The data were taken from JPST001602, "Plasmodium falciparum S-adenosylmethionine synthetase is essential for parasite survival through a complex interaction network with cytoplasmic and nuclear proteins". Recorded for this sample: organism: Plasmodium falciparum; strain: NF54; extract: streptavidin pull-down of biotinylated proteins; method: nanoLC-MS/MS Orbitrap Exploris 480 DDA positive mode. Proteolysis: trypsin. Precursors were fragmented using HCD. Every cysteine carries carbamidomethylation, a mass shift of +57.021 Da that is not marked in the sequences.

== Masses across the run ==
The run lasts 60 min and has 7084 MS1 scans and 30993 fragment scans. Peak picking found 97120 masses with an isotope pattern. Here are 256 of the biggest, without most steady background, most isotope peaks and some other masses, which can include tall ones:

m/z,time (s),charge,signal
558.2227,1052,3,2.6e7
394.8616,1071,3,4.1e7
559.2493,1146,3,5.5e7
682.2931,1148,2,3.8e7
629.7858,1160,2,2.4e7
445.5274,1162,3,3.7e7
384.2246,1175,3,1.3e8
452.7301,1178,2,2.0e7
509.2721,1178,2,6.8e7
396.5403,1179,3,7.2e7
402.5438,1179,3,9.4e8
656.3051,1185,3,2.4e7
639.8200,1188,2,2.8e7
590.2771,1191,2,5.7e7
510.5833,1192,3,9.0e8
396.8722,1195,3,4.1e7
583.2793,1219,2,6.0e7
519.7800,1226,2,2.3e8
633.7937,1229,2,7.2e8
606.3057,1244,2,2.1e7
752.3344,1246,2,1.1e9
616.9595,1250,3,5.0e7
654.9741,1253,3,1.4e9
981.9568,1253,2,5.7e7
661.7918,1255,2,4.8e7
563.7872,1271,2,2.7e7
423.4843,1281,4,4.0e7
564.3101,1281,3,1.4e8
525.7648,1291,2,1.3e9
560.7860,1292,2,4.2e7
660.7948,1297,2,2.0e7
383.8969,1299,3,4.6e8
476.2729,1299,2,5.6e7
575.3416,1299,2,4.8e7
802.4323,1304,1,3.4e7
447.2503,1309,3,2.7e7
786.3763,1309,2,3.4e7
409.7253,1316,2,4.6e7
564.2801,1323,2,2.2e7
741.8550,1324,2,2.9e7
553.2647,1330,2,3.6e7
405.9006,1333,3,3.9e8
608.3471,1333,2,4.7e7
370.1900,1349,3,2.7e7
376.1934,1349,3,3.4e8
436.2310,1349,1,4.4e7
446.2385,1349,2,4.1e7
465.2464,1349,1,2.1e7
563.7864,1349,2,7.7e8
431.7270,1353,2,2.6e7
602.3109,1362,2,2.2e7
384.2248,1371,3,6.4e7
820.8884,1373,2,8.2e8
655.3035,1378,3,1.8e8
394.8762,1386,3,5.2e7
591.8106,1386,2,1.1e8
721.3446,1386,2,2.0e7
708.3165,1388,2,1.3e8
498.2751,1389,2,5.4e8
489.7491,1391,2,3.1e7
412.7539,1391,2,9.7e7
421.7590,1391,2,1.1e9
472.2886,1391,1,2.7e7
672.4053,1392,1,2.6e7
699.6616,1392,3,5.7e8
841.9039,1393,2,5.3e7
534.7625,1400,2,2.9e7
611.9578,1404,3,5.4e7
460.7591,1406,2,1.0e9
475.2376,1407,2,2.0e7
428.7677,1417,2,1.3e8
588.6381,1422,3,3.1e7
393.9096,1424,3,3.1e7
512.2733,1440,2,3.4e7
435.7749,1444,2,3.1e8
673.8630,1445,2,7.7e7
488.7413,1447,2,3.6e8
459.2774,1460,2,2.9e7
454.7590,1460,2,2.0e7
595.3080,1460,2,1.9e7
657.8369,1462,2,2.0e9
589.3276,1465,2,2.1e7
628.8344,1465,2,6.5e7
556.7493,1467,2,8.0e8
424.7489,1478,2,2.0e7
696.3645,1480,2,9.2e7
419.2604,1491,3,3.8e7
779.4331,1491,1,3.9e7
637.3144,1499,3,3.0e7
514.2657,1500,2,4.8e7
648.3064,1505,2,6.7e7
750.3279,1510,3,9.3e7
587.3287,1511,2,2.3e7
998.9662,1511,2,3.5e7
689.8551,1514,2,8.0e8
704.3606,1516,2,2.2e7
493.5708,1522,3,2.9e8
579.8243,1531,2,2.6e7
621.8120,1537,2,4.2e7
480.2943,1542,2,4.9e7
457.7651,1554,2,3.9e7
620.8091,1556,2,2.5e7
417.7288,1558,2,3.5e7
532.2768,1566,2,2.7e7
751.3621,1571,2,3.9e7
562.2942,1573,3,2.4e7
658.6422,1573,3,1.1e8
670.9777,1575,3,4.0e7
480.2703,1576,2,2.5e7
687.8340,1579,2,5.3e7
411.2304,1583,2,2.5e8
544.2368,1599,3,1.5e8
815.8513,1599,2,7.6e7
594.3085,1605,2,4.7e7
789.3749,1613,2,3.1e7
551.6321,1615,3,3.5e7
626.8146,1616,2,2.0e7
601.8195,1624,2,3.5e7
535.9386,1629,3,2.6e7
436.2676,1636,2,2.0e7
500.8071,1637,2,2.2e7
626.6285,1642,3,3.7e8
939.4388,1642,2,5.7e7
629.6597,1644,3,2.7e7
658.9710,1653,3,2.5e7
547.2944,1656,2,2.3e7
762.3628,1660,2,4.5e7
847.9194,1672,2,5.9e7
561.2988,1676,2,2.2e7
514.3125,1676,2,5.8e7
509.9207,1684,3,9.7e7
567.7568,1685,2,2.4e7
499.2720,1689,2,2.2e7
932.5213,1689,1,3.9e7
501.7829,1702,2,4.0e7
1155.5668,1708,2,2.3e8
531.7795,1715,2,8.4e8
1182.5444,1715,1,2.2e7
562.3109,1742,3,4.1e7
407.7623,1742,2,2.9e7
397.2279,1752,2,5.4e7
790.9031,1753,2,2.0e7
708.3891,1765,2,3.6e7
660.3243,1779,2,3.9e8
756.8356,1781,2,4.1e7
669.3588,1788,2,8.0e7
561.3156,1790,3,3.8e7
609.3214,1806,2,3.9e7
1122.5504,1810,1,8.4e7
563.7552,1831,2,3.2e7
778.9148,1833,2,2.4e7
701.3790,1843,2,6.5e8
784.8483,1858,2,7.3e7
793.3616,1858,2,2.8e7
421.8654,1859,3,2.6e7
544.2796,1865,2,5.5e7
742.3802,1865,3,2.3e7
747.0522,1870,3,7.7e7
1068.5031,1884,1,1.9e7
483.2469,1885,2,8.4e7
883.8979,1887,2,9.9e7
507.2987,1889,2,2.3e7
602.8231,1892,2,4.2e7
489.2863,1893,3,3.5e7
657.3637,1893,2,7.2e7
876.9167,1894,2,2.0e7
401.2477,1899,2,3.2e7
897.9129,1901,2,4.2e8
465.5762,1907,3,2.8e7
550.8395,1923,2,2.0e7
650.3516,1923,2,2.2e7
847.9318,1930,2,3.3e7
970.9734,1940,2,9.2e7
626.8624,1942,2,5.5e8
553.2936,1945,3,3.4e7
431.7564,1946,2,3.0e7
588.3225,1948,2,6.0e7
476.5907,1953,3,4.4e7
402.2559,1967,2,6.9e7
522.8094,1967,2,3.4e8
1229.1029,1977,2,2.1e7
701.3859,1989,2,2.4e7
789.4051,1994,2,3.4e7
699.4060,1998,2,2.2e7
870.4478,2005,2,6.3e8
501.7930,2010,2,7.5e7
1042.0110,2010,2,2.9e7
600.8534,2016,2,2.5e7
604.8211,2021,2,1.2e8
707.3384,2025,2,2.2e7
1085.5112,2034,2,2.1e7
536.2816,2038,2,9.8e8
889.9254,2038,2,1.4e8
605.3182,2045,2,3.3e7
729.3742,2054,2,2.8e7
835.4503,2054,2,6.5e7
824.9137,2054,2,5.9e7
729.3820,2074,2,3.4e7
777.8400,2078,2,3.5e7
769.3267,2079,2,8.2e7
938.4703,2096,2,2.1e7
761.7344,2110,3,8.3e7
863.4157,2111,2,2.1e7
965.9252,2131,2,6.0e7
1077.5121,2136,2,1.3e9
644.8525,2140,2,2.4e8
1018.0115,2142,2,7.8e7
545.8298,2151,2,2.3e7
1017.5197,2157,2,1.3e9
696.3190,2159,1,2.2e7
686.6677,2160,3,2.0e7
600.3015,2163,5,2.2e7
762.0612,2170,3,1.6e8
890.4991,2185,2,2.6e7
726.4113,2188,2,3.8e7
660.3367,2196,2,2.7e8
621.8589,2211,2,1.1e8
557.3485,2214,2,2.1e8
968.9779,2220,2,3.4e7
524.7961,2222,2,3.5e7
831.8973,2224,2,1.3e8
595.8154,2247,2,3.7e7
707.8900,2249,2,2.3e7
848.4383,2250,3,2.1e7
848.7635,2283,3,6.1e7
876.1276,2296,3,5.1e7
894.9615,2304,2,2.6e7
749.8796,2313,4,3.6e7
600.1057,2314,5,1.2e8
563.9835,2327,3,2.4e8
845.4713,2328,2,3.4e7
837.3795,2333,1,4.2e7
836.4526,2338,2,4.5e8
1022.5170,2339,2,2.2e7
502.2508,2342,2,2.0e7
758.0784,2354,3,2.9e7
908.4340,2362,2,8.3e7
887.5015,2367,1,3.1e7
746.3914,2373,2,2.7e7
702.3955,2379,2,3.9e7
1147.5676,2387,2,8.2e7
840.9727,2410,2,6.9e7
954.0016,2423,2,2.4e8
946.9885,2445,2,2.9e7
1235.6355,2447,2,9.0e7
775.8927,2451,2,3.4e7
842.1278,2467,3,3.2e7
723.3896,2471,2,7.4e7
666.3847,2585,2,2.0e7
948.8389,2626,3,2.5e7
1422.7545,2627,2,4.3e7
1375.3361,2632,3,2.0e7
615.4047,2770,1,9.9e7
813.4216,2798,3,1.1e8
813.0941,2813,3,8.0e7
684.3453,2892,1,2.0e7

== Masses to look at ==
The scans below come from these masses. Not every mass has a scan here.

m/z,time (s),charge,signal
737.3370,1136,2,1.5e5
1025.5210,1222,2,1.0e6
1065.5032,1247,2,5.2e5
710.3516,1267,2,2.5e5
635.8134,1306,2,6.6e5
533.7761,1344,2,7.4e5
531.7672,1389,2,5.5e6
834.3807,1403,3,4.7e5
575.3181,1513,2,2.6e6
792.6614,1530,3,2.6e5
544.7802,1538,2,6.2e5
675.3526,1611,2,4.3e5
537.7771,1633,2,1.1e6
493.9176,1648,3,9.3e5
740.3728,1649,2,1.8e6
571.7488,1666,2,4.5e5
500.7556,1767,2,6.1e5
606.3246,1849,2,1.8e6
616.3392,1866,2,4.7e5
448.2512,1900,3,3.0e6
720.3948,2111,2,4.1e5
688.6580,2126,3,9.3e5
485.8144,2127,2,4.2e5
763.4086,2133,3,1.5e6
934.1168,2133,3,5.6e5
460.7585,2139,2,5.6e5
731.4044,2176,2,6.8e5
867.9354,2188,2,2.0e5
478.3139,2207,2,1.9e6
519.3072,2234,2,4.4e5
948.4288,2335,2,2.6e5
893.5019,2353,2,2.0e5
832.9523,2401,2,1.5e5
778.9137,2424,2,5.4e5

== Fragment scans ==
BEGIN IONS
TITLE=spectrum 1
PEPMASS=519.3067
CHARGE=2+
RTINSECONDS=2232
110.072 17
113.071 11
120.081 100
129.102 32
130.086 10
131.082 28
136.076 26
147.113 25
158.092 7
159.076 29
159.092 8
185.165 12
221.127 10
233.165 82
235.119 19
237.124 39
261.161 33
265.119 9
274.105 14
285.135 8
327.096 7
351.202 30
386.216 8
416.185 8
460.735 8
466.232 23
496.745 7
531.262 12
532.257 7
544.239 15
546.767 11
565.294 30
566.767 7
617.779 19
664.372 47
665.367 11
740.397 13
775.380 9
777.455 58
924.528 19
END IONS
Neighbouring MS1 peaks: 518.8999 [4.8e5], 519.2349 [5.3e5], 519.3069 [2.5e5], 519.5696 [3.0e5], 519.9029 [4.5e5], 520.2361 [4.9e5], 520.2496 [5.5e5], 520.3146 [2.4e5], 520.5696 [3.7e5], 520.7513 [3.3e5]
Marked peaks: 120.08 Imm-F, 129.10 y(1)-H2O, 130.09 y(1)-NH3, 147.11 y(1), 233.17 a(2), 261.16 b(2), 351.20 y(3), 466.23 y(4), 565.29 y(5), 664.37 y(6), 777.46 y(7), 924.53 y(8)
Shortlist:
  LFIVVDGFK (prob. 99%)

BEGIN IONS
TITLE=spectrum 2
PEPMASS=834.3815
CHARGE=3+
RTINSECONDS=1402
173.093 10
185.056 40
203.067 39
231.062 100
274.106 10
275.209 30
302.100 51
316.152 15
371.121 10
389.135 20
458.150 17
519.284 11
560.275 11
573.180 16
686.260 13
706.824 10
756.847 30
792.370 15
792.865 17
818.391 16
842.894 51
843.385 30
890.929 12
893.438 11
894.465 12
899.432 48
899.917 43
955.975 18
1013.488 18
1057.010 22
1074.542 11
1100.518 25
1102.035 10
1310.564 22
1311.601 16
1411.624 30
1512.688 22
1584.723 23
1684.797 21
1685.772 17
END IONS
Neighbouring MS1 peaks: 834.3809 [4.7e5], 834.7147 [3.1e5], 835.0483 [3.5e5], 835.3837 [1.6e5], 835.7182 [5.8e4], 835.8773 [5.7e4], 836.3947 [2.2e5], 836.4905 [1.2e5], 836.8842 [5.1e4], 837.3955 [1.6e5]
Marked peaks: 173.09 internal TA, 203.07 a(2), 231.06 b(2), 274.11 a(3), 275.21 y(2), 302.10 b(3), 316.15 internal SDI, 371.12 b(4)-H2O, 389.14 b(4), 458.15 b(5)-H2O, 519.28 y(4), 573.18 b(6)-H2O, 686.26 b(7)-H2O, 756.85 y(13)++, 792.37 y(14)++, 792.87 y(14)++ 13C, 842.89 y(15)++, 890.93 y(16)-NH3++, 893.44 y(7), 899.43 y(16)++, 955.98 y(17)++, 1013.49 y(18)++, 1057.01 y(19)++, 1100.52 y(20)++, 1411.62 y(12), 1512.69 y(13), 1684.80 y(15)
Shortlist:
  DDASSDILTATTSTNDMKDEDKK (prob. 99%)

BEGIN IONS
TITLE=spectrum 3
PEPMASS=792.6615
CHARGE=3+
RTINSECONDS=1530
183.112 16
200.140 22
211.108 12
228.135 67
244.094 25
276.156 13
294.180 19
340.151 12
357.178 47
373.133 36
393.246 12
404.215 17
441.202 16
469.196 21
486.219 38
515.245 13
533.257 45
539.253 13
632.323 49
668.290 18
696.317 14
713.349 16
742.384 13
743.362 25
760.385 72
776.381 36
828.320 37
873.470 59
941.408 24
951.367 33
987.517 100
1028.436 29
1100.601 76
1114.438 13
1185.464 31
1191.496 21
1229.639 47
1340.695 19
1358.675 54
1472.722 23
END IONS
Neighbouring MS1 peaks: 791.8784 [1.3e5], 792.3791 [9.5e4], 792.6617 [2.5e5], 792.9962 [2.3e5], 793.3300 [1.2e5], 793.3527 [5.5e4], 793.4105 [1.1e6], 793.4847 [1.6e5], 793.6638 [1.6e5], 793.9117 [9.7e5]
Marked peaks: 539.25 y(4), 668.29 y(5), 828.32 y(6), 941.41 y(7), 951.37 b(8), 1028.44 y(8), 1114.44 b(9), 1185.46 b(10), 1191.50 y(9)
Shortlist:
  KEDFSNDDYAYSLCEDNYK (prob. 90%)
Likely interfering peptide: INEELNIQVEQEK [z=2] - 228.14 b(2), 276.16 y(2), 357.18 b(3), 404.22 y(3), 486.22 b(4), 533.26 y(4), 632.32 y(5), 713.35 b(6), 760.39 y(6), 873.47 y(7), 987.52 y(8), 1100.60 y(9), 1229.64 y(10), 1358.68 y(11), 1472.72 y(12)

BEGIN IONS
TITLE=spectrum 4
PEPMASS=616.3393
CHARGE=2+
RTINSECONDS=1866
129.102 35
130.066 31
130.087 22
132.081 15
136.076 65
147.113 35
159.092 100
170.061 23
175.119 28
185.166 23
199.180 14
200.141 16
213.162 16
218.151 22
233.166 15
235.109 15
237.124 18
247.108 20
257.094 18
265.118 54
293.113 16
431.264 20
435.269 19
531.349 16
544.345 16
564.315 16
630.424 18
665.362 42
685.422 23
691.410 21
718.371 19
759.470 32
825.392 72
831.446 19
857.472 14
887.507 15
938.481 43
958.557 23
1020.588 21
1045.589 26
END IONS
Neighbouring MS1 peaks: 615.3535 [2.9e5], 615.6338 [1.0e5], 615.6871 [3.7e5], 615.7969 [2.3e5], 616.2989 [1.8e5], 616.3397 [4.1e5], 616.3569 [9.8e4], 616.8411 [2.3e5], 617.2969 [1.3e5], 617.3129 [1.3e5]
Marked peaks: 129.10 y(1)-H2O, 130.09 y(1)-NH3, 147.11 y(1), 159.09 Imm-W, 200.14 y(2)-H2O, 218.15 y(2), 531.35 y(5), 630.42 y(6), 759.47 y(7), 887.51 y(8), 958.56 y(9), 1045.59 y(10)
Shortlist:
  WSAQEVSLLAK (prob. 99%)

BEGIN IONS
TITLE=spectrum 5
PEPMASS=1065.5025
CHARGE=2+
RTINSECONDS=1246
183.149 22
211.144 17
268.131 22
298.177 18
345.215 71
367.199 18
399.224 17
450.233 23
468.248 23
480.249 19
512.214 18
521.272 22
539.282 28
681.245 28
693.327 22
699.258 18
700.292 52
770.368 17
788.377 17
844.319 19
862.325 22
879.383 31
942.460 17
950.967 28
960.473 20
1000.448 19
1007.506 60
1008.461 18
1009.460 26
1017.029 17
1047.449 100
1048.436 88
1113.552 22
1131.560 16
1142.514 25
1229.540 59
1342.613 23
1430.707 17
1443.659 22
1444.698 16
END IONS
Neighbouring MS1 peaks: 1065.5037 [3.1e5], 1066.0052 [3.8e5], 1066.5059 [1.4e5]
Marked peaks: 183.15 a(2), 211.14 b(2), 298.18 b(3), 345.22 y(3), 399.22 b(4), 468.25 b(5)-H2O, 512.21 y(4), 700.29 y(6), 770.37 b(8)-H2O, 788.38 b(8), 1000.45 y(19)-NH3++, 1131.56 y(11)-H3PO4, 1142.51 y(10), 1229.54 y(11), 1342.61 y(12), 1430.71 b(14), 1443.66 y(13)
Shortlist:
  IPSTSNSTLSSQQVSTS[Phospho]PTK (prob. 95%)

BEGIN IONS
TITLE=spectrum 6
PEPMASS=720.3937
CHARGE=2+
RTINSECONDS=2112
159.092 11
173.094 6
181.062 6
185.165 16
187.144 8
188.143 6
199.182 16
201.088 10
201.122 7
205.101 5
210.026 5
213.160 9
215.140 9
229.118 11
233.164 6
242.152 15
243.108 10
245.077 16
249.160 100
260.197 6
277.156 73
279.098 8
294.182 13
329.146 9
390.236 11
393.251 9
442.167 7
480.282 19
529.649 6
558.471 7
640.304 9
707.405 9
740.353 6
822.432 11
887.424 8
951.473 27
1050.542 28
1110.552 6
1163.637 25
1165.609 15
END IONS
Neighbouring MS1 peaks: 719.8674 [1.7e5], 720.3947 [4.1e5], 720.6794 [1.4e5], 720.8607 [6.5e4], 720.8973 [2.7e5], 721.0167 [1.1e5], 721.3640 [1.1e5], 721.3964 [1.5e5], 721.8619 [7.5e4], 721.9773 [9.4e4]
Marked peaks: 185.17 internal IV-CO, 201.12 internal IS, 213.16 internal IV, 229.12 internal VE, 245.08 internal ED, 249.16 a(2), 277.16 b(2), 294.18 y(2), 390.24 b(3), 393.25 y(3), 480.28 y(4), 707.41 y(6), 822.43 y(7), 951.47 y(8), 1050.54 y(9), 1163.64 y(10)
Shortlist:
  IYIVEDNISVFK (prob. 99%)

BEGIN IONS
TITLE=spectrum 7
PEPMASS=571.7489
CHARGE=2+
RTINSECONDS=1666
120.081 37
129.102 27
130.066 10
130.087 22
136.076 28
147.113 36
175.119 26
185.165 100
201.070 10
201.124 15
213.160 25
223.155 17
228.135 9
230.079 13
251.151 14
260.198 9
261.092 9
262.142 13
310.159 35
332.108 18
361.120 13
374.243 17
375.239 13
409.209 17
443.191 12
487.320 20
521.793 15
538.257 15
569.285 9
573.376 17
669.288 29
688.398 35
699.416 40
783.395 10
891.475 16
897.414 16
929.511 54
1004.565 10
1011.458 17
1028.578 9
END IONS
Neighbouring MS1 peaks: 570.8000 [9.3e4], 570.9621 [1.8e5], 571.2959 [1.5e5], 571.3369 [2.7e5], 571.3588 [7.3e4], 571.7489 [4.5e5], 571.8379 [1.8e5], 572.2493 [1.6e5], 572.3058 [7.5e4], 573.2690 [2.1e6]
Marked peaks: 120.08 Imm-F, 129.10 y(1)-H2O, 130.09 y(1)-NH3, 147.11 y(1), 262.14 y(2), 361.12 b(3), 409.21 y(3), 538.26 y(4), 669.29 y(5), 897.41 y(7), 1011.46 y(8)
Shortlist:
  MNDIMEFDK (prob. 99%)

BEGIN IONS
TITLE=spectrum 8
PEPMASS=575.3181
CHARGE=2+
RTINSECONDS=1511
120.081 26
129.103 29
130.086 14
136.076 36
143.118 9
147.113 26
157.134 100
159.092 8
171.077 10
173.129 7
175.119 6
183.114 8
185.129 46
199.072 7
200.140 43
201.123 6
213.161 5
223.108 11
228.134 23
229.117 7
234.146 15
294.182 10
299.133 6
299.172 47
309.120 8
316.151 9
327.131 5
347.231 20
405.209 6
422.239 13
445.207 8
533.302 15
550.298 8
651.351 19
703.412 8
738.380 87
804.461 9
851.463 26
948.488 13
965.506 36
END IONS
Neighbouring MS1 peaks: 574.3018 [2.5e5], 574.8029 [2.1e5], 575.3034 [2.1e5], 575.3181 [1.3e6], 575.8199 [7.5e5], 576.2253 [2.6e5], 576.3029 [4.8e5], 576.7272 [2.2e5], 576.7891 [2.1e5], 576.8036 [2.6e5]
Marked peaks: 120.08 Imm-F, 129.10 y(1)-H2O, 130.09 y(1)-NH3, 147.11 y(1), 157.13 a(2), 173.13 internal IS-CO, 183.11 internal IS-H2O, 185.13 b(2), 200.14 internal LN-CO, 201.12 internal IS, 228.13 internal LN, 294.18 y(2), 299.17 b(3), 405.21 y(3)-NH3, 422.24 y(3), 445.21 internal STQQ, 550.30 y(4), 651.35 y(5), 738.38 y(6), 851.46 y(7), 948.49 y(8)-NH3, 965.51 y(8)
Shortlist:
  ALNISTQQFK (prob. 99%)

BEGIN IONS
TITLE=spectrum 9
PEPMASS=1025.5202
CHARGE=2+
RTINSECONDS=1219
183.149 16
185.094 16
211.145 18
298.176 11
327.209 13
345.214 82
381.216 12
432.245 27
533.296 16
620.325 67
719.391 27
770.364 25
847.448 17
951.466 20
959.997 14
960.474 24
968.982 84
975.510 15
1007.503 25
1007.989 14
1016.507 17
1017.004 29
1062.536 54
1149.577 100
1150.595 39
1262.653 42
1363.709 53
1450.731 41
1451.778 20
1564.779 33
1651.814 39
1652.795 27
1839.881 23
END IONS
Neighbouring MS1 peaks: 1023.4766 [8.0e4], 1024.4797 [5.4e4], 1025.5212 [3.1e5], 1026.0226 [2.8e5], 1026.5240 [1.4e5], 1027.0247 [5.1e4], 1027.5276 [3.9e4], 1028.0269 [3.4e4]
Compared with scan 5, this peptide measures about 79.96 Da lighter. The peaks in common include scan 5's b(2), b(3) and y(3). Moved by the same mass: that scan's y(4) to 432.25, y(6) to 620.33, y(10) to 1062.54, y(11) to 1149.58, y(12) to 1262.65.
Marked peaks: 183.15 a(2), 185.09 internal PS, 211.15 b(2), 298.18 b(3), 327.21 y(3)-H2O, 345.21 y(3), 381.22 b(4)-H2O, 432.25 y(4), 533.30 y(5), 620.33 y(6), 719.39 y(7), 770.36 b(8)-H2O, 847.45 y(8), 960.47 y(19)-NH3++, 968.98 y(19)++, 975.51 y(9), 1016.51 precursor-H2O++, 1017.00 precursor-NH3++, 1062.54 y(10), 1149.58 y(11), 1262.65 y(12), 1363.71 y(13), 1450.73 y(14), 1564.78 y(15), 1651.81 y(16), 1839.88 y(18)
Shortlist:
  IPSTSNSTLSSQQVSTSPTK (prob. 99%)

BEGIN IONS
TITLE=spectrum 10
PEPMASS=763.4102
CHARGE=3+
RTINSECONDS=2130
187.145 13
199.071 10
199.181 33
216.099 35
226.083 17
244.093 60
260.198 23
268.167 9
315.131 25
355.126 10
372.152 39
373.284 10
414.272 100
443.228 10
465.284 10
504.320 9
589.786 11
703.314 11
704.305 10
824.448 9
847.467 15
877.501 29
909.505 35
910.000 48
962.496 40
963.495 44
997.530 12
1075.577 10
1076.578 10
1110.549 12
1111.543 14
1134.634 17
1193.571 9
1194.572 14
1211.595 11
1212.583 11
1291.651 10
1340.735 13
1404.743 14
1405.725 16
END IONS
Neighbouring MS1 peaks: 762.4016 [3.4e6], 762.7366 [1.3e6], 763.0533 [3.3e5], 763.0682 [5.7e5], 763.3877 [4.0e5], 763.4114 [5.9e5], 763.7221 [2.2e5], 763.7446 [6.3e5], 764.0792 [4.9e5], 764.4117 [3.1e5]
Marked peaks: 216.10 a(2), 226.08 b(2)-H2O, 244.09 b(2), 260.20 y(2), 268.17 internal IPG, 315.13 b(3), 355.13 b(4)-NH3, 372.15 b(4), 414.27 y(4), 877.50 y(16)-CH4SO++, 909.51 y(16)++, 910.00 y(16)++ 13C, 1134.63 y(10), 1291.65 b(12)
Shortlist:
  NEAGVPM[Oxidation]VNLLHNENIIPGIK (prob. 90%)

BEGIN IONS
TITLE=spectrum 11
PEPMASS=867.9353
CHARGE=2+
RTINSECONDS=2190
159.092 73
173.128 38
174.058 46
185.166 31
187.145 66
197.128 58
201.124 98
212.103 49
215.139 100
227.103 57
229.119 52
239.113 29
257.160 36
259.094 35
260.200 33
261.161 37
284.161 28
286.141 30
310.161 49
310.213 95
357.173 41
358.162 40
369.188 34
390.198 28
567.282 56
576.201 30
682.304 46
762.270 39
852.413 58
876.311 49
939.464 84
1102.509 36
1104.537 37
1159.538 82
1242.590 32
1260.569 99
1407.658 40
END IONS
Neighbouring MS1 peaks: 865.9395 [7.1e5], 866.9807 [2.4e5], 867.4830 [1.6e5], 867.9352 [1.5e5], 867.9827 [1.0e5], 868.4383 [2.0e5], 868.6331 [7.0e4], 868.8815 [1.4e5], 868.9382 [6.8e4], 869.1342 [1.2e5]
Marked peaks: 187.15 a(2), 197.13 b(2)-H2O, 215.14 b(2), 286.14 internal GID, 310.21 b(3)-H2O, 567.28 y(5), 682.30 y(6), 852.41 y(8), 1102.51 y(10), 1159.54 y(11), 1260.57 y(12), 1407.66 y(13)
Shortlist:
  ITLFTGYSGIDGDTFK (prob. 99%)

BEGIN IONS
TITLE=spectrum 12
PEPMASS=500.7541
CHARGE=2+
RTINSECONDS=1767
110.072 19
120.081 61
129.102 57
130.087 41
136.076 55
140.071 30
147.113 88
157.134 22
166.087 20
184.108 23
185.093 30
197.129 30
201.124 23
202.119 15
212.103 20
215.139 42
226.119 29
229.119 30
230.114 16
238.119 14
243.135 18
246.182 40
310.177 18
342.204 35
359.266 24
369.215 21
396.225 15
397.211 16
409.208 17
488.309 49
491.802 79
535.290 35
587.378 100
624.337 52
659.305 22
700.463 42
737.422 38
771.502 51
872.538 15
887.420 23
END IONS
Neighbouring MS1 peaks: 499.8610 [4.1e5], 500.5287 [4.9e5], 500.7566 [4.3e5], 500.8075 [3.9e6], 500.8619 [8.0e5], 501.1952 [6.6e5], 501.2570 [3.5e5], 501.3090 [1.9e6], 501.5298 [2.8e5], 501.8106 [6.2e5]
Marked peaks: 120.08 Imm-F, 129.10 y(1)-H2O, 130.09 y(1)-NH3, 136.08 Imm-Y, 147.11 y(1), 201.12 a(2), 229.12 b(2), 342.20 b(3), 409.21 y(3), 659.31 y(5), 887.42 y(7)
Shortlist:
  IDISYFDK (prob. 98%)

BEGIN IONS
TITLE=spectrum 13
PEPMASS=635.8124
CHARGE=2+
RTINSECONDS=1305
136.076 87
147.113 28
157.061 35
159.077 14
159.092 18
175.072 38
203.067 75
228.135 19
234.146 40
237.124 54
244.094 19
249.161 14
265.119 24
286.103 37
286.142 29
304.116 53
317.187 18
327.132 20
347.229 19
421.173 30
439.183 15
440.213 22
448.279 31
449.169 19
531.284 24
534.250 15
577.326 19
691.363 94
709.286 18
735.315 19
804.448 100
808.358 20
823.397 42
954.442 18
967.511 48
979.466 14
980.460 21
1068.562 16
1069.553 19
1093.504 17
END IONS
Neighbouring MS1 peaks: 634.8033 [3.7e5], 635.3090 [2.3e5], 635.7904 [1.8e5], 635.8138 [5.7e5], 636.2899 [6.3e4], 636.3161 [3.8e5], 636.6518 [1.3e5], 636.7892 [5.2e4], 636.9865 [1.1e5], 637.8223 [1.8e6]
Marked peaks: 136.08 Imm-Y, 147.11 y(1), 175.07 a(2), 203.07 b(2), 228.14 internal IN, 234.15 y(2), 237.12 internal TY-CO, 244.09 internal NE, 265.12 internal TY, 286.10 b(3)-H2O, 304.12 b(3), 347.23 y(3), 448.28 y(4), 449.17 b(4)-H2O, 577.33 y(5), 691.36 y(6), 804.45 y(7), 967.51 y(8), 1068.56 y(9)
Shortlist:
  SDTYINETISK (prob. 99%)

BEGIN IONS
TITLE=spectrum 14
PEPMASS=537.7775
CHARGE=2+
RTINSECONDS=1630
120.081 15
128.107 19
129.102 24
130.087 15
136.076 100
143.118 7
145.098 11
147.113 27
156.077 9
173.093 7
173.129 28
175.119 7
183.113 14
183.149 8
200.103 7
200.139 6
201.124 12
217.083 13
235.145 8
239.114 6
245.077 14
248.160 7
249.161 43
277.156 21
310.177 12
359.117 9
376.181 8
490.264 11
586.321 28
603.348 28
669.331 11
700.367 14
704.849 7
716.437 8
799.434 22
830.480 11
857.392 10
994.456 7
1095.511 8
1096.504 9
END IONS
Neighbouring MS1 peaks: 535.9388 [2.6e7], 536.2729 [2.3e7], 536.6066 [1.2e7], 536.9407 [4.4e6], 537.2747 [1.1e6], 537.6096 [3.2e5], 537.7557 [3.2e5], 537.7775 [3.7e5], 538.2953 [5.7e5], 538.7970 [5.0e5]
Marked peaks: 175.12 y(1), 217.08 a(2), 245.08 b(2), 359.12 b(3), 490.26 y(4), 586.32 y(5)-NH3, 603.35 y(5), 716.44 y(6), 830.48 y(7)
Shortlist:
  DENILESVR (prob. 99%)

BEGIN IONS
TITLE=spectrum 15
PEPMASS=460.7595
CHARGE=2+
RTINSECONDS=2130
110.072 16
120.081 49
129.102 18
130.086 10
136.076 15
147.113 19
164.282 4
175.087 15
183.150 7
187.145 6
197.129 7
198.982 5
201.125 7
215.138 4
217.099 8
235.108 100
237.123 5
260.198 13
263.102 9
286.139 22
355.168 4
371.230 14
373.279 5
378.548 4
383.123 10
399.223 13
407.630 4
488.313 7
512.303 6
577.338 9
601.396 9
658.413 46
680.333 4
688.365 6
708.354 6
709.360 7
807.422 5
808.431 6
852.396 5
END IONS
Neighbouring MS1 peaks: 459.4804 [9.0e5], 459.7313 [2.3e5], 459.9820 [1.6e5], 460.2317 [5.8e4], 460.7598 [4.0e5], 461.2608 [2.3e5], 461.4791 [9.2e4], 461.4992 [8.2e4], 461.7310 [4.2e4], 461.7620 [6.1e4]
Marked peaks: 120.08 Imm-F, 129.10 y(1)-H2O, 130.09 y(1)-NH3, 147.11 y(1), 235.11 a(2), 260.20 y(2), 263.10 b(2), 286.14 internal GLD, 373.28 y(3), 399.22 internal GLDI, 488.31 y(4), 601.40 y(5), 658.41 y(6)
Shortlist:
  DFGLDIIK (prob. 99%)

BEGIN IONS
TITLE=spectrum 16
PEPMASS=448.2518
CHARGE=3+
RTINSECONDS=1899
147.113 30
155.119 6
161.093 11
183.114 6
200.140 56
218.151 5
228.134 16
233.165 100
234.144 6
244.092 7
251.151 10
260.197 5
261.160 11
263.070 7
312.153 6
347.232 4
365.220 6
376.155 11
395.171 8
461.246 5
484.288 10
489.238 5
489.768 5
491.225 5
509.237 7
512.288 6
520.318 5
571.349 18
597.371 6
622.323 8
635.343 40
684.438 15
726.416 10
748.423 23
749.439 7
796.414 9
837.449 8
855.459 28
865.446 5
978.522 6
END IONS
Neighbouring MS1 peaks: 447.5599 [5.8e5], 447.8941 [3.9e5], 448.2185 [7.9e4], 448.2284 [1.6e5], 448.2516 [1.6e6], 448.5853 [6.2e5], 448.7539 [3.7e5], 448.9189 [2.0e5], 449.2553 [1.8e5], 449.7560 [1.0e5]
Marked peaks: 147.11 y(1), 200.14 internal IN-CO, 228.13 internal IN, 233.17 a(2), 234.14 y(2), 251.15 internal IH, 261.16 b(2), 347.23 y(3), 484.29 y(4), 509.24 internal EEIH, 597.37 y(5), 726.42 y(6), 837.45 y(7)-H2O, 855.46 y(7)
Shortlist:
  FINIEEIHLSK (prob. 99%)

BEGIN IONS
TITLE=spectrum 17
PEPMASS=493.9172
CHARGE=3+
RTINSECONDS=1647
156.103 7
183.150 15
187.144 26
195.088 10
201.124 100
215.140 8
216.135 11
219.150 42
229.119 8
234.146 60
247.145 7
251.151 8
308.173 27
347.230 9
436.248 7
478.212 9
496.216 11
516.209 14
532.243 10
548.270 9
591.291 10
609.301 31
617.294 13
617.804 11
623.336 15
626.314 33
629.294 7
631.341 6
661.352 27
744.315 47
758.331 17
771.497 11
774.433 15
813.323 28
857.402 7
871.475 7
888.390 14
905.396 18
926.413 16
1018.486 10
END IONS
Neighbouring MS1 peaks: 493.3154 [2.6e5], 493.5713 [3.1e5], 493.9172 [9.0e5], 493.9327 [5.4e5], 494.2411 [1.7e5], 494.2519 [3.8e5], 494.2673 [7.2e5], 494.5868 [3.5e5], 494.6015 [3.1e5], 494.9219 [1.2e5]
Marked peaks: 201.12 a(2), 216.14 y(2)-H2O, 229.12 b(2), 234.15 y(2), 347.23 y(3), 516.21 internal DRED, 617.80 y(10)-NH3++, 623.34 y(5), 626.31 y(10)++, 629.29 b(5), 744.32 b(6), 857.40 b(7)
Shortlist:
  DIDREDIEFISK (prob. 99%)
Likely interfering peptide: VHGDSLPILDNATK [z=3] - 496.22 b(5), 548.27 y(5), 609.30 b(6), 661.35 y(6), 774.43 y(7)

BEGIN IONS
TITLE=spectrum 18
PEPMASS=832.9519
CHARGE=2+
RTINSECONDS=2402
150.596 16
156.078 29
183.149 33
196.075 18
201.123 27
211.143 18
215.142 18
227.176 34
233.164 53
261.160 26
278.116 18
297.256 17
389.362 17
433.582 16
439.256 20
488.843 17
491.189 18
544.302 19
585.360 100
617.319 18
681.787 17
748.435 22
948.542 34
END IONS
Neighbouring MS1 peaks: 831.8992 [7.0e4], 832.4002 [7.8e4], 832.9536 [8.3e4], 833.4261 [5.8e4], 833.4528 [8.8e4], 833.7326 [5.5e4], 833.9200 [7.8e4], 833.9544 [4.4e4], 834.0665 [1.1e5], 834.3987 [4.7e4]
Marked peaks: 233.16 a(2), 261.16 b(2), 439.26 internal PLID, 491.19 internal FNDN, 585.36 y(5), 748.44 y(6), 948.54 y(8)
Shortlist:
  LFNDNISLYPLIDK (prob. 90%)

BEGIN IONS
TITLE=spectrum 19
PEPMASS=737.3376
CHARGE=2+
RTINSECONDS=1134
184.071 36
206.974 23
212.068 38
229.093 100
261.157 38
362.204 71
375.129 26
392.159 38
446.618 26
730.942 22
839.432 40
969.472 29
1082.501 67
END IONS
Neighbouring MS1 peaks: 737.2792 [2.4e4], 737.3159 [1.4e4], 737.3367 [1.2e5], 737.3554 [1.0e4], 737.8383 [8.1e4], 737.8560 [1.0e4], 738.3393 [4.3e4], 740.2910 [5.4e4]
Marked peaks: 212.07 b(2)-NH3, 229.09 b(2), 261.16 y(2), 362.20 y(3), 375.13 b(3)-NH3, 392.16 b(3), 839.43 y(7), 1082.50 y(9)
Shortlist:
  NNYNESYNITNK (prob. 90%)

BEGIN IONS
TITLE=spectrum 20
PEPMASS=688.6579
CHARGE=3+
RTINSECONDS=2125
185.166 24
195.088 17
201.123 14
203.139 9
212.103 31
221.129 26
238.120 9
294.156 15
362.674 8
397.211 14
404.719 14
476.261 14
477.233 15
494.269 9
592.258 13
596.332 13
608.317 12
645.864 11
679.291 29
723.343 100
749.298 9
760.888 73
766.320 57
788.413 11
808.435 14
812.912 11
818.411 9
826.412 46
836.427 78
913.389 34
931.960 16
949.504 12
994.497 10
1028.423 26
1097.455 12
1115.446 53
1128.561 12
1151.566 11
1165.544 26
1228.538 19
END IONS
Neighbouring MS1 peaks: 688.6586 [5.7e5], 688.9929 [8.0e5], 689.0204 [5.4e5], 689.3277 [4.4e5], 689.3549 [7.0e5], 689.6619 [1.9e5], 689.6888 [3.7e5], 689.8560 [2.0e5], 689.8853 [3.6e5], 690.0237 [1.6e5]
Marked peaks: 195.09 b(2), 201.12 internal SI, 294.16 b(3), 476.26 b(5)-H2O, 477.23 y(4), 494.27 b(5), 592.26 y(5), 608.32 b(6), 679.29 y(6), 723.34 b(7), 749.30 y(7)-NH3, 766.32 y(7), 808.44 a(8), 818.41 b(8)-H2O, 836.43 b(8), 913.39 y(8), 949.50 b(9), 1028.42 y(9), 1097.46 y(10)-H2O, 1115.45 y(10), 1151.57 b(11), 1228.54 y(11)
Shortlist:
  GHVSINDILSDFSSDDNTK (prob. 99%)

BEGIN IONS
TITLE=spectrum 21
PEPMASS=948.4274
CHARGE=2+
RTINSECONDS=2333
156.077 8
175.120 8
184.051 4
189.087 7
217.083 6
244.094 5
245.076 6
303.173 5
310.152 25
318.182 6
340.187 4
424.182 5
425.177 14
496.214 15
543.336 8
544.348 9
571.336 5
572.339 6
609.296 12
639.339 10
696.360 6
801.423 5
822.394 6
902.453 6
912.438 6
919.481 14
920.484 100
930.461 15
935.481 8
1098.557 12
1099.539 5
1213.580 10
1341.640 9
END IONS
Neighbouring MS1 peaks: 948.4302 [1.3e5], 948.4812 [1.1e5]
Marked peaks: 175.12 y(1), 217.08 a(2), 245.08 b(2), 303.17 y(2), 822.39 y(6), 935.48 y(7), 1098.56 y(8), 1213.58 y(9), 1341.64 y(10)
Shortlist:
  EDYFQDYLQDYLQR (prob. 99%)

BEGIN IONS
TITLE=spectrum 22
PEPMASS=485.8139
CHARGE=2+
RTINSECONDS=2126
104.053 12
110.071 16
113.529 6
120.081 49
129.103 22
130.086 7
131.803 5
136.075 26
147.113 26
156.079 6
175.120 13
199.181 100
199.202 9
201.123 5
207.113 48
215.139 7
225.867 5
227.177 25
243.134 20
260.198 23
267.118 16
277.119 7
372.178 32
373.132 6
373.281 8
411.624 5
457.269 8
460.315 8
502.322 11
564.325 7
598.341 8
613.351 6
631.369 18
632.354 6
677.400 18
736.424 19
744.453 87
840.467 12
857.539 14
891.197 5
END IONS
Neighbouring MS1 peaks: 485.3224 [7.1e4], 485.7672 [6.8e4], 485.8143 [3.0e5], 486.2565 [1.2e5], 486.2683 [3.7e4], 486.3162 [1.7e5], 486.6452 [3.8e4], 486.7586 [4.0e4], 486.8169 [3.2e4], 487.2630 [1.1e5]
Marked peaks: 129.10 y(1)-H2O, 130.09 y(1)-NH3, 147.11 y(1), 199.18 a(2), 215.14 internal IE-CO, 227.18 b(2), 243.13 internal IE, 260.20 y(2), 372.18 internal IEE, 373.28 y(3), 502.32 y(4), 598.34 b(5), 613.35 y(5)-H2O, 631.37 y(5), 744.45 y(6), 857.54 y(7)
Shortlist:
  LIIEEIIK (prob. 60%)
  ILIEEIIK (prob. 20%)
  IIIEELLK (prob. 20%)
These differ only by I and L, which have the same mass.

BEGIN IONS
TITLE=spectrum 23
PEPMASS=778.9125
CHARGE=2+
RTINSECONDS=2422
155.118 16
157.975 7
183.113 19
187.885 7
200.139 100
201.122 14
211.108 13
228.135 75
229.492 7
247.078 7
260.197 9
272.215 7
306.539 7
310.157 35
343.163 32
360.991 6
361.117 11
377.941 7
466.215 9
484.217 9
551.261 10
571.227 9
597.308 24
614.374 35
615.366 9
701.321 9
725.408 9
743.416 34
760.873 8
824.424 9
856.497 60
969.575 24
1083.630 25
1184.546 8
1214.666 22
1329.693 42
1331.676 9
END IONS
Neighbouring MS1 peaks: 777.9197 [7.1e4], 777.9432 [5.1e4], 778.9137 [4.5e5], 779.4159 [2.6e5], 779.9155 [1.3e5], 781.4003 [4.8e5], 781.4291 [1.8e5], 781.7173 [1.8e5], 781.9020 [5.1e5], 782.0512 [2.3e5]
Marked peaks: 200.14 a(2), 211.11 b(2)-NH3, 228.14 b(2), 260.20 y(2), 343.16 b(3), 361.12 internal DMN, 571.23 b(5)-NH3, 597.31 internal LEK[Biotin], 614.37 y(3), 701.32 b(6), 725.41 y(4)-H2O, 743.42 y(4), 856.50 y(5), 969.58 y(6), 1083.63 y(7), 1214.67 y(8), 1329.69 y(9)
Shortlist:
  NLDMNLLEK[Biotin]IK (prob. 90%)

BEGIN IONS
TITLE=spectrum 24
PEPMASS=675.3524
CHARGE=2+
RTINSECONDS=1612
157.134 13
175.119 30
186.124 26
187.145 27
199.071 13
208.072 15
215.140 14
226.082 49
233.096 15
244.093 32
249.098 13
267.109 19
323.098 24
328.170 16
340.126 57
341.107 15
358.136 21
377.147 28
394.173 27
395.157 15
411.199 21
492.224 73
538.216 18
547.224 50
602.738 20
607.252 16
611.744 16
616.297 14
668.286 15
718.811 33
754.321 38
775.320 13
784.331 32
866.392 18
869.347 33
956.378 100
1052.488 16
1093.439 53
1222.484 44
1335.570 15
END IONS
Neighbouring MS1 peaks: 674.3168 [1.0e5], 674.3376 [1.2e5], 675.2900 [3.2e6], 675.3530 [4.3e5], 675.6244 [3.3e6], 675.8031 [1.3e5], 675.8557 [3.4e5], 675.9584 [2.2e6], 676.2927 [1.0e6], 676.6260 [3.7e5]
Marked peaks: 157.13 a(2), 616.30 y(5), 866.39 y(7), 1052.49 y(9)
Shortlist:
  ALISVYSPNEEK (prob. 90%)
Likely interfering peptide: ENNVMTIEHSDFDGMER [z=3] - 175.12 y(1), 244.09 b(2), 358.14 b(3), 492.22 y(4), 607.25 y(5), 754.32 y(6), 869.35 y(7), 956.38 y(8), 1093.44 y(9), 1222.48 y(10), 1335.57 y(11)

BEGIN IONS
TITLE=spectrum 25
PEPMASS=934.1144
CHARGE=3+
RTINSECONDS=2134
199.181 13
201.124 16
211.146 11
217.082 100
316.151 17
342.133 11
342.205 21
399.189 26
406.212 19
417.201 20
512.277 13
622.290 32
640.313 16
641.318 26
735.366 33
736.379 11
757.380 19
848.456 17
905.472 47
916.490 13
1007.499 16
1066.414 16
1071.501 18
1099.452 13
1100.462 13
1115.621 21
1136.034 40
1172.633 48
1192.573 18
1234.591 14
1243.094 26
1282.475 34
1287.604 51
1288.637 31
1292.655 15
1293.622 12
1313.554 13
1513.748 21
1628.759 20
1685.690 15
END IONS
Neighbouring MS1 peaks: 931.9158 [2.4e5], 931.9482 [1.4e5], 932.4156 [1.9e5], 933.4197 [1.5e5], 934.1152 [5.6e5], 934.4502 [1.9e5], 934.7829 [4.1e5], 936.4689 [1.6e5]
Marked peaks: 201.12 internal VT, 211.15 internal PL, 217.08 b(2), 316.15 b(3), 399.19 b(4)-H2O, 406.21 y(3), 417.20 b(4), 512.28 b(5)-H2O, 622.29 y(5), 641.32 b(6)-H2O, 735.37 y(6), 757.38 y(14)++, 848.46 y(7), 905.47 y(8), 1071.50 y(19)++, 1115.62 y(10), 1136.03 y(20)++, 1172.63 y(11), 1192.57 y(21)++, 1234.59 y(22)-NH3++, 1243.09 y(22)++, 1287.60 b(11), 1292.66 y(23)++, 1513.75 y(14)
Shortlist:
  SEVTIEENRDNPEDGPLGLLSECVK (prob. 99%)

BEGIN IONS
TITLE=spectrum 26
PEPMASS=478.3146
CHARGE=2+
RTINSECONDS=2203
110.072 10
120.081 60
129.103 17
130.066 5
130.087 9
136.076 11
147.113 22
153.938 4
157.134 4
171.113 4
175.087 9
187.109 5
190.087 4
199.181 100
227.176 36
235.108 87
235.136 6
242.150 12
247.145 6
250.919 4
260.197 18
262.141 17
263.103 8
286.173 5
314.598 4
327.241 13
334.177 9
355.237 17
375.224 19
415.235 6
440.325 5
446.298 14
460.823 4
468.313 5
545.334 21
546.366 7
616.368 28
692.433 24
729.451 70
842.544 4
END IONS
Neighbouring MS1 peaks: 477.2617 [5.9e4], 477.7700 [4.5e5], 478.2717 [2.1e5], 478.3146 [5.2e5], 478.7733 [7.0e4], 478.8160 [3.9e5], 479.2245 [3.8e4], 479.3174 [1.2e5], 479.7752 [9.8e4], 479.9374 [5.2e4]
Marked peaks: 129.10 y(1)-H2O, 130.09 y(1)-NH3, 147.11 y(1), 171.11 internal GL, 199.18 a(2), 227.18 b(2), 242.15 internal LAG, 262.14 y(2), 355.24 internal ILAG, 375.22 y(3), 440.33 a(5), 468.31 b(5), 545.33 y(5), 616.37 y(6), 729.45 y(7), 842.54 y(8)
Shortlist:
  LILAGLLDK (prob. 99%)

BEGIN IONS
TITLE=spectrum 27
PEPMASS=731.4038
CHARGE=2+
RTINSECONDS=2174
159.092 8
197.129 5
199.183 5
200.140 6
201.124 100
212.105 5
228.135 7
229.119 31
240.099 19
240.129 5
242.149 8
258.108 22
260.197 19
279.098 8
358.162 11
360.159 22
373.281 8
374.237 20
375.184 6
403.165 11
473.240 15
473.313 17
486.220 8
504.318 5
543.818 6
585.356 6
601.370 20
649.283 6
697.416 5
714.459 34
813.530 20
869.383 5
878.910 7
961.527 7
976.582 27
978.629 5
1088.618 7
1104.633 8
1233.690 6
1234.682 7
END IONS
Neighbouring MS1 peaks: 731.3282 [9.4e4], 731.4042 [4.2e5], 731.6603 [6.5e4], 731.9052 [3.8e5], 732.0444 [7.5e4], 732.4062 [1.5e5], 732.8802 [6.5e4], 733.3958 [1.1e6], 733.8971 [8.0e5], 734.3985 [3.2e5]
Marked peaks: 200.14 internal QV-CO, 201.12 a(2), 228.14 internal QV, 229.12 b(2), 240.10 internal EQ-H2O, 242.15 internal LQ, 258.11 internal EQ, 260.20 y(2), 358.16 b(3), 374.24 y(3), 473.31 y(4), 486.22 b(4), 601.37 y(5), 649.28 b(5), 697.42 y(6)-NH3, 714.46 y(6), 813.53 y(7), 976.58 y(8), 1104.63 y(9), 1233.69 y(10)
Shortlist:
  DIEQYVLQVNLK (prob. 99%)

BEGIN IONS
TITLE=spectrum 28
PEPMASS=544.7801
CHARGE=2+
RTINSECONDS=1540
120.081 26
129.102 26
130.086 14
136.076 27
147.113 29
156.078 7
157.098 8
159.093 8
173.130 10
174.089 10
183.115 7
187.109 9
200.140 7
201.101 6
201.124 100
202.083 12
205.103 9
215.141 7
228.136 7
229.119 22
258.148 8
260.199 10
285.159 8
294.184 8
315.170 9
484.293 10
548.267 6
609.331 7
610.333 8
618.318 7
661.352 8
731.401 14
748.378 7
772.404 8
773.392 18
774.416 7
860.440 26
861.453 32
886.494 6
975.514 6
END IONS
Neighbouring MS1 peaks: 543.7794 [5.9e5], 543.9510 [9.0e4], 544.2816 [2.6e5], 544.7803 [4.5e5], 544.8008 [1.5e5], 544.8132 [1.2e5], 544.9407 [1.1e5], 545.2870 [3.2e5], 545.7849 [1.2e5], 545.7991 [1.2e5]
Marked peaks: 129.10 y(1)-H2O, 130.09 y(1)-NH3, 147.11 y(1), 201.12 a(2), 229.12 b(2), 260.20 y(2), 618.32 y(5), 731.40 y(6), 860.44 y(7)
Shortlist:
  DIELNDEIK (prob. 99%)

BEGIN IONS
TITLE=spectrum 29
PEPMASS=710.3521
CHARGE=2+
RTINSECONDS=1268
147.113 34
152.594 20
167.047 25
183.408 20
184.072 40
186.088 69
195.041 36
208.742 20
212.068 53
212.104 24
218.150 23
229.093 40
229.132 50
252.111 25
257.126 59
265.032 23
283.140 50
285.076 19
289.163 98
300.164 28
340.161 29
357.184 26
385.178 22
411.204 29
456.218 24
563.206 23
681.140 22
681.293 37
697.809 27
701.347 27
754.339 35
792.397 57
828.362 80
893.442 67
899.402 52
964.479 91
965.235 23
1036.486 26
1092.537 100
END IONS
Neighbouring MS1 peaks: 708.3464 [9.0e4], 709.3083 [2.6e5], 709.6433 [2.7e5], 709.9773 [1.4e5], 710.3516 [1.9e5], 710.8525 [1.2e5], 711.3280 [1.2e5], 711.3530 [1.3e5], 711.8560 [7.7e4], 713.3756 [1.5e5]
Marked peaks: 147.11 y(1), 186.09 b(3), 218.15 y(2), 229.13 a(4), 257.13 b(4), 456.22 b(7), 701.35 precursor-H2O++, 792.40 y(8), 893.44 y(9), 964.48 y(10), 1092.54 y(12)
Shortlist:
  AGGAAGAATGGMSEIAK (prob. 99%)

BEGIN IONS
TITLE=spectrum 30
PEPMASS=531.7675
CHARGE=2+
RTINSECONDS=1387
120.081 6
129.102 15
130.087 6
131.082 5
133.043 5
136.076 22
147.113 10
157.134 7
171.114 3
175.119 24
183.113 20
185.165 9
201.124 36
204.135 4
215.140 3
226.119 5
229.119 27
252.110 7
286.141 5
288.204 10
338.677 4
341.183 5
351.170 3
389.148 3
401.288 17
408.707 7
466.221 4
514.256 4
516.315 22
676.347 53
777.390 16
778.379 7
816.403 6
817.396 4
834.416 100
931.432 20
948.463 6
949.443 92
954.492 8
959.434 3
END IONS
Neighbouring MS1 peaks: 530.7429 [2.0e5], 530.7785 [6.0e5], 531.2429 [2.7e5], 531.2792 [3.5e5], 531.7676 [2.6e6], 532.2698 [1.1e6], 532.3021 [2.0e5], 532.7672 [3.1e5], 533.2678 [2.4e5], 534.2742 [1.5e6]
Marked peaks: 133.04 Imm-C(cam), 175.12 y(1), 201.12 a(2), 229.12 b(2), 286.14 b(3), 288.20 y(2), 338.68 y(5)++, 389.15 internal CDI, 401.29 y(3), 408.71 y(7)-H2O++, 466.22 y(8)-H2O++, 516.32 y(4), 676.35 y(5), 777.39 y(6), 816.40 y(7)-H2O, 817.40 y(7)-NH3, 834.42 y(7), 931.43 y(8)-H2O, 949.44 y(8)
Shortlist:
  LDGTCDIIR (prob. 99%)

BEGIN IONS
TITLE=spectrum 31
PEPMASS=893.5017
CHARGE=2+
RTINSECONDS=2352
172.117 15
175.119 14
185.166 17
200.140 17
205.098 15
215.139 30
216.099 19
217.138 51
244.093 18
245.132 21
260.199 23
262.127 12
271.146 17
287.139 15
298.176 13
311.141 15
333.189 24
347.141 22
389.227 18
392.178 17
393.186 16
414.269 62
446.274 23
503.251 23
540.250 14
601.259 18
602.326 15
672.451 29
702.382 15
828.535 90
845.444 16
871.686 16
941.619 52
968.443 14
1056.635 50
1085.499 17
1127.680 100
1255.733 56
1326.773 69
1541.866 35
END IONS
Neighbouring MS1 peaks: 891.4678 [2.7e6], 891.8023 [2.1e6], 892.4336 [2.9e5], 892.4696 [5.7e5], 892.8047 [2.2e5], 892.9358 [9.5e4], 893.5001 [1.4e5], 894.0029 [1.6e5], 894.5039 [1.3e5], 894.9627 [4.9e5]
Marked peaks: 175.12 y(1), 216.10 internal SGA, 217.14 a(2), 245.13 b(2), 333.19 y(3), 446.27 y(4), 672.45 y(6), 828.54 y(8), 941.62 y(9), 1056.64 y(10), 1127.68 y(11), 1255.73 y(12), 1326.77 y(13), 1541.87 y(16)
Shortlist:
  MISGAAQADIGVLIISAR (prob. 99%)

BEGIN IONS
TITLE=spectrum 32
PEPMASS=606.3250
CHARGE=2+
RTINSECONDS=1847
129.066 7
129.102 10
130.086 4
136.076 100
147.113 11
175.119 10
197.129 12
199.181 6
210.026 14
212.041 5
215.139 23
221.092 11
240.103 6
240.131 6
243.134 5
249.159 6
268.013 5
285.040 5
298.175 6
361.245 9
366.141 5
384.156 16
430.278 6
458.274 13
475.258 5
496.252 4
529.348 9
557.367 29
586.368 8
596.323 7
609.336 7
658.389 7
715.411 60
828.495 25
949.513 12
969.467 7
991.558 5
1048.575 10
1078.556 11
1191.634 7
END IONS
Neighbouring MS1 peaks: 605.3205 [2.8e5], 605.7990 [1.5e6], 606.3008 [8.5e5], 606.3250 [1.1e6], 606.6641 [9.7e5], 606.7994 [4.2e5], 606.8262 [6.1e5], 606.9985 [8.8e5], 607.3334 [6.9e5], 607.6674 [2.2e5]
Marked peaks: 136.08 Imm-Y, 175.12 y(1), 221.09 b(2), 366.14 b(3)-H2O, 384.16 b(3), 430.28 y(4), 529.35 y(5), 658.39 y(6), 715.41 y(7), 828.50 y(8), 991.56 y(9), 1048.58 y(10)
Shortlist:
  YGYLGEVIAAR (prob. 99%)
Likely interfering peptide: QQGSLIIESFEKPSVR [z=3] - 458.27 y(4), 586.37 y(5), 949.51 y(8), 1078.56 y(9), 1191.63 y(10)

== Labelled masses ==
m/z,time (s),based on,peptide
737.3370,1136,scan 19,NNYNESYNITNK
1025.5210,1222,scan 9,IPSTSNSTLSSQQVSTSPTK
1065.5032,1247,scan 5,IPSTSNSTLSSQQVSTS[Phospho]PTK
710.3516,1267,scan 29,AGGAAGAATGGMSEIAK
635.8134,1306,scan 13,SDTYINETISK
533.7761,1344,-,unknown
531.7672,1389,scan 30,LDGTCDIIR
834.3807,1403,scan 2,DDASSDILTATTSTNDMKDEDKK
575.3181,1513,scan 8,ALNISTQQFK
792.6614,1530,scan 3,KEDFSNDDYAYSLCEDNYK
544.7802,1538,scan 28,DIELNDEIK
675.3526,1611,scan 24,ALISVYSPNEEK
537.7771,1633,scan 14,DENILESVR
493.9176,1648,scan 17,DIDREDIEFISK
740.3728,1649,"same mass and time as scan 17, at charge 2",DIDREDIEFISK
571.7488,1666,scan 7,MNDIMEFDK
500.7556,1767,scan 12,IDISYFDK
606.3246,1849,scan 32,YGYLGEVIAAR
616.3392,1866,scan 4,WSAQEVSLLAK
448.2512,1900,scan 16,FINIEEIHLSK
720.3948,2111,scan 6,IYIVEDNISVFK
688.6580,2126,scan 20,GHVSINDILSDFSSDDNTK
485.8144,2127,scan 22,LIIEEIIK (I or L uncertain)
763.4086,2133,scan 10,NEAGVPM[Oxidation]VNLLHNENIIPGIK
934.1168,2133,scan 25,SEVTIEENRDNPEDGPLGLLSECVK
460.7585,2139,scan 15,DFGLDIIK
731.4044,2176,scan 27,DIEQYVLQVNLK
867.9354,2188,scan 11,ITLFTGYSGIDGDTFK
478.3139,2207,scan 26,LILAGLLDK
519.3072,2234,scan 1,LFIVVDGFK
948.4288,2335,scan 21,EDYFQDYLQDYLQR
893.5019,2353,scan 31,MISGAAQADIGVLIISAR
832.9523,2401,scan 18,LFNDNISLYPLIDK
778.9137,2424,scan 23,NLDMNLLEK[Biotin]IK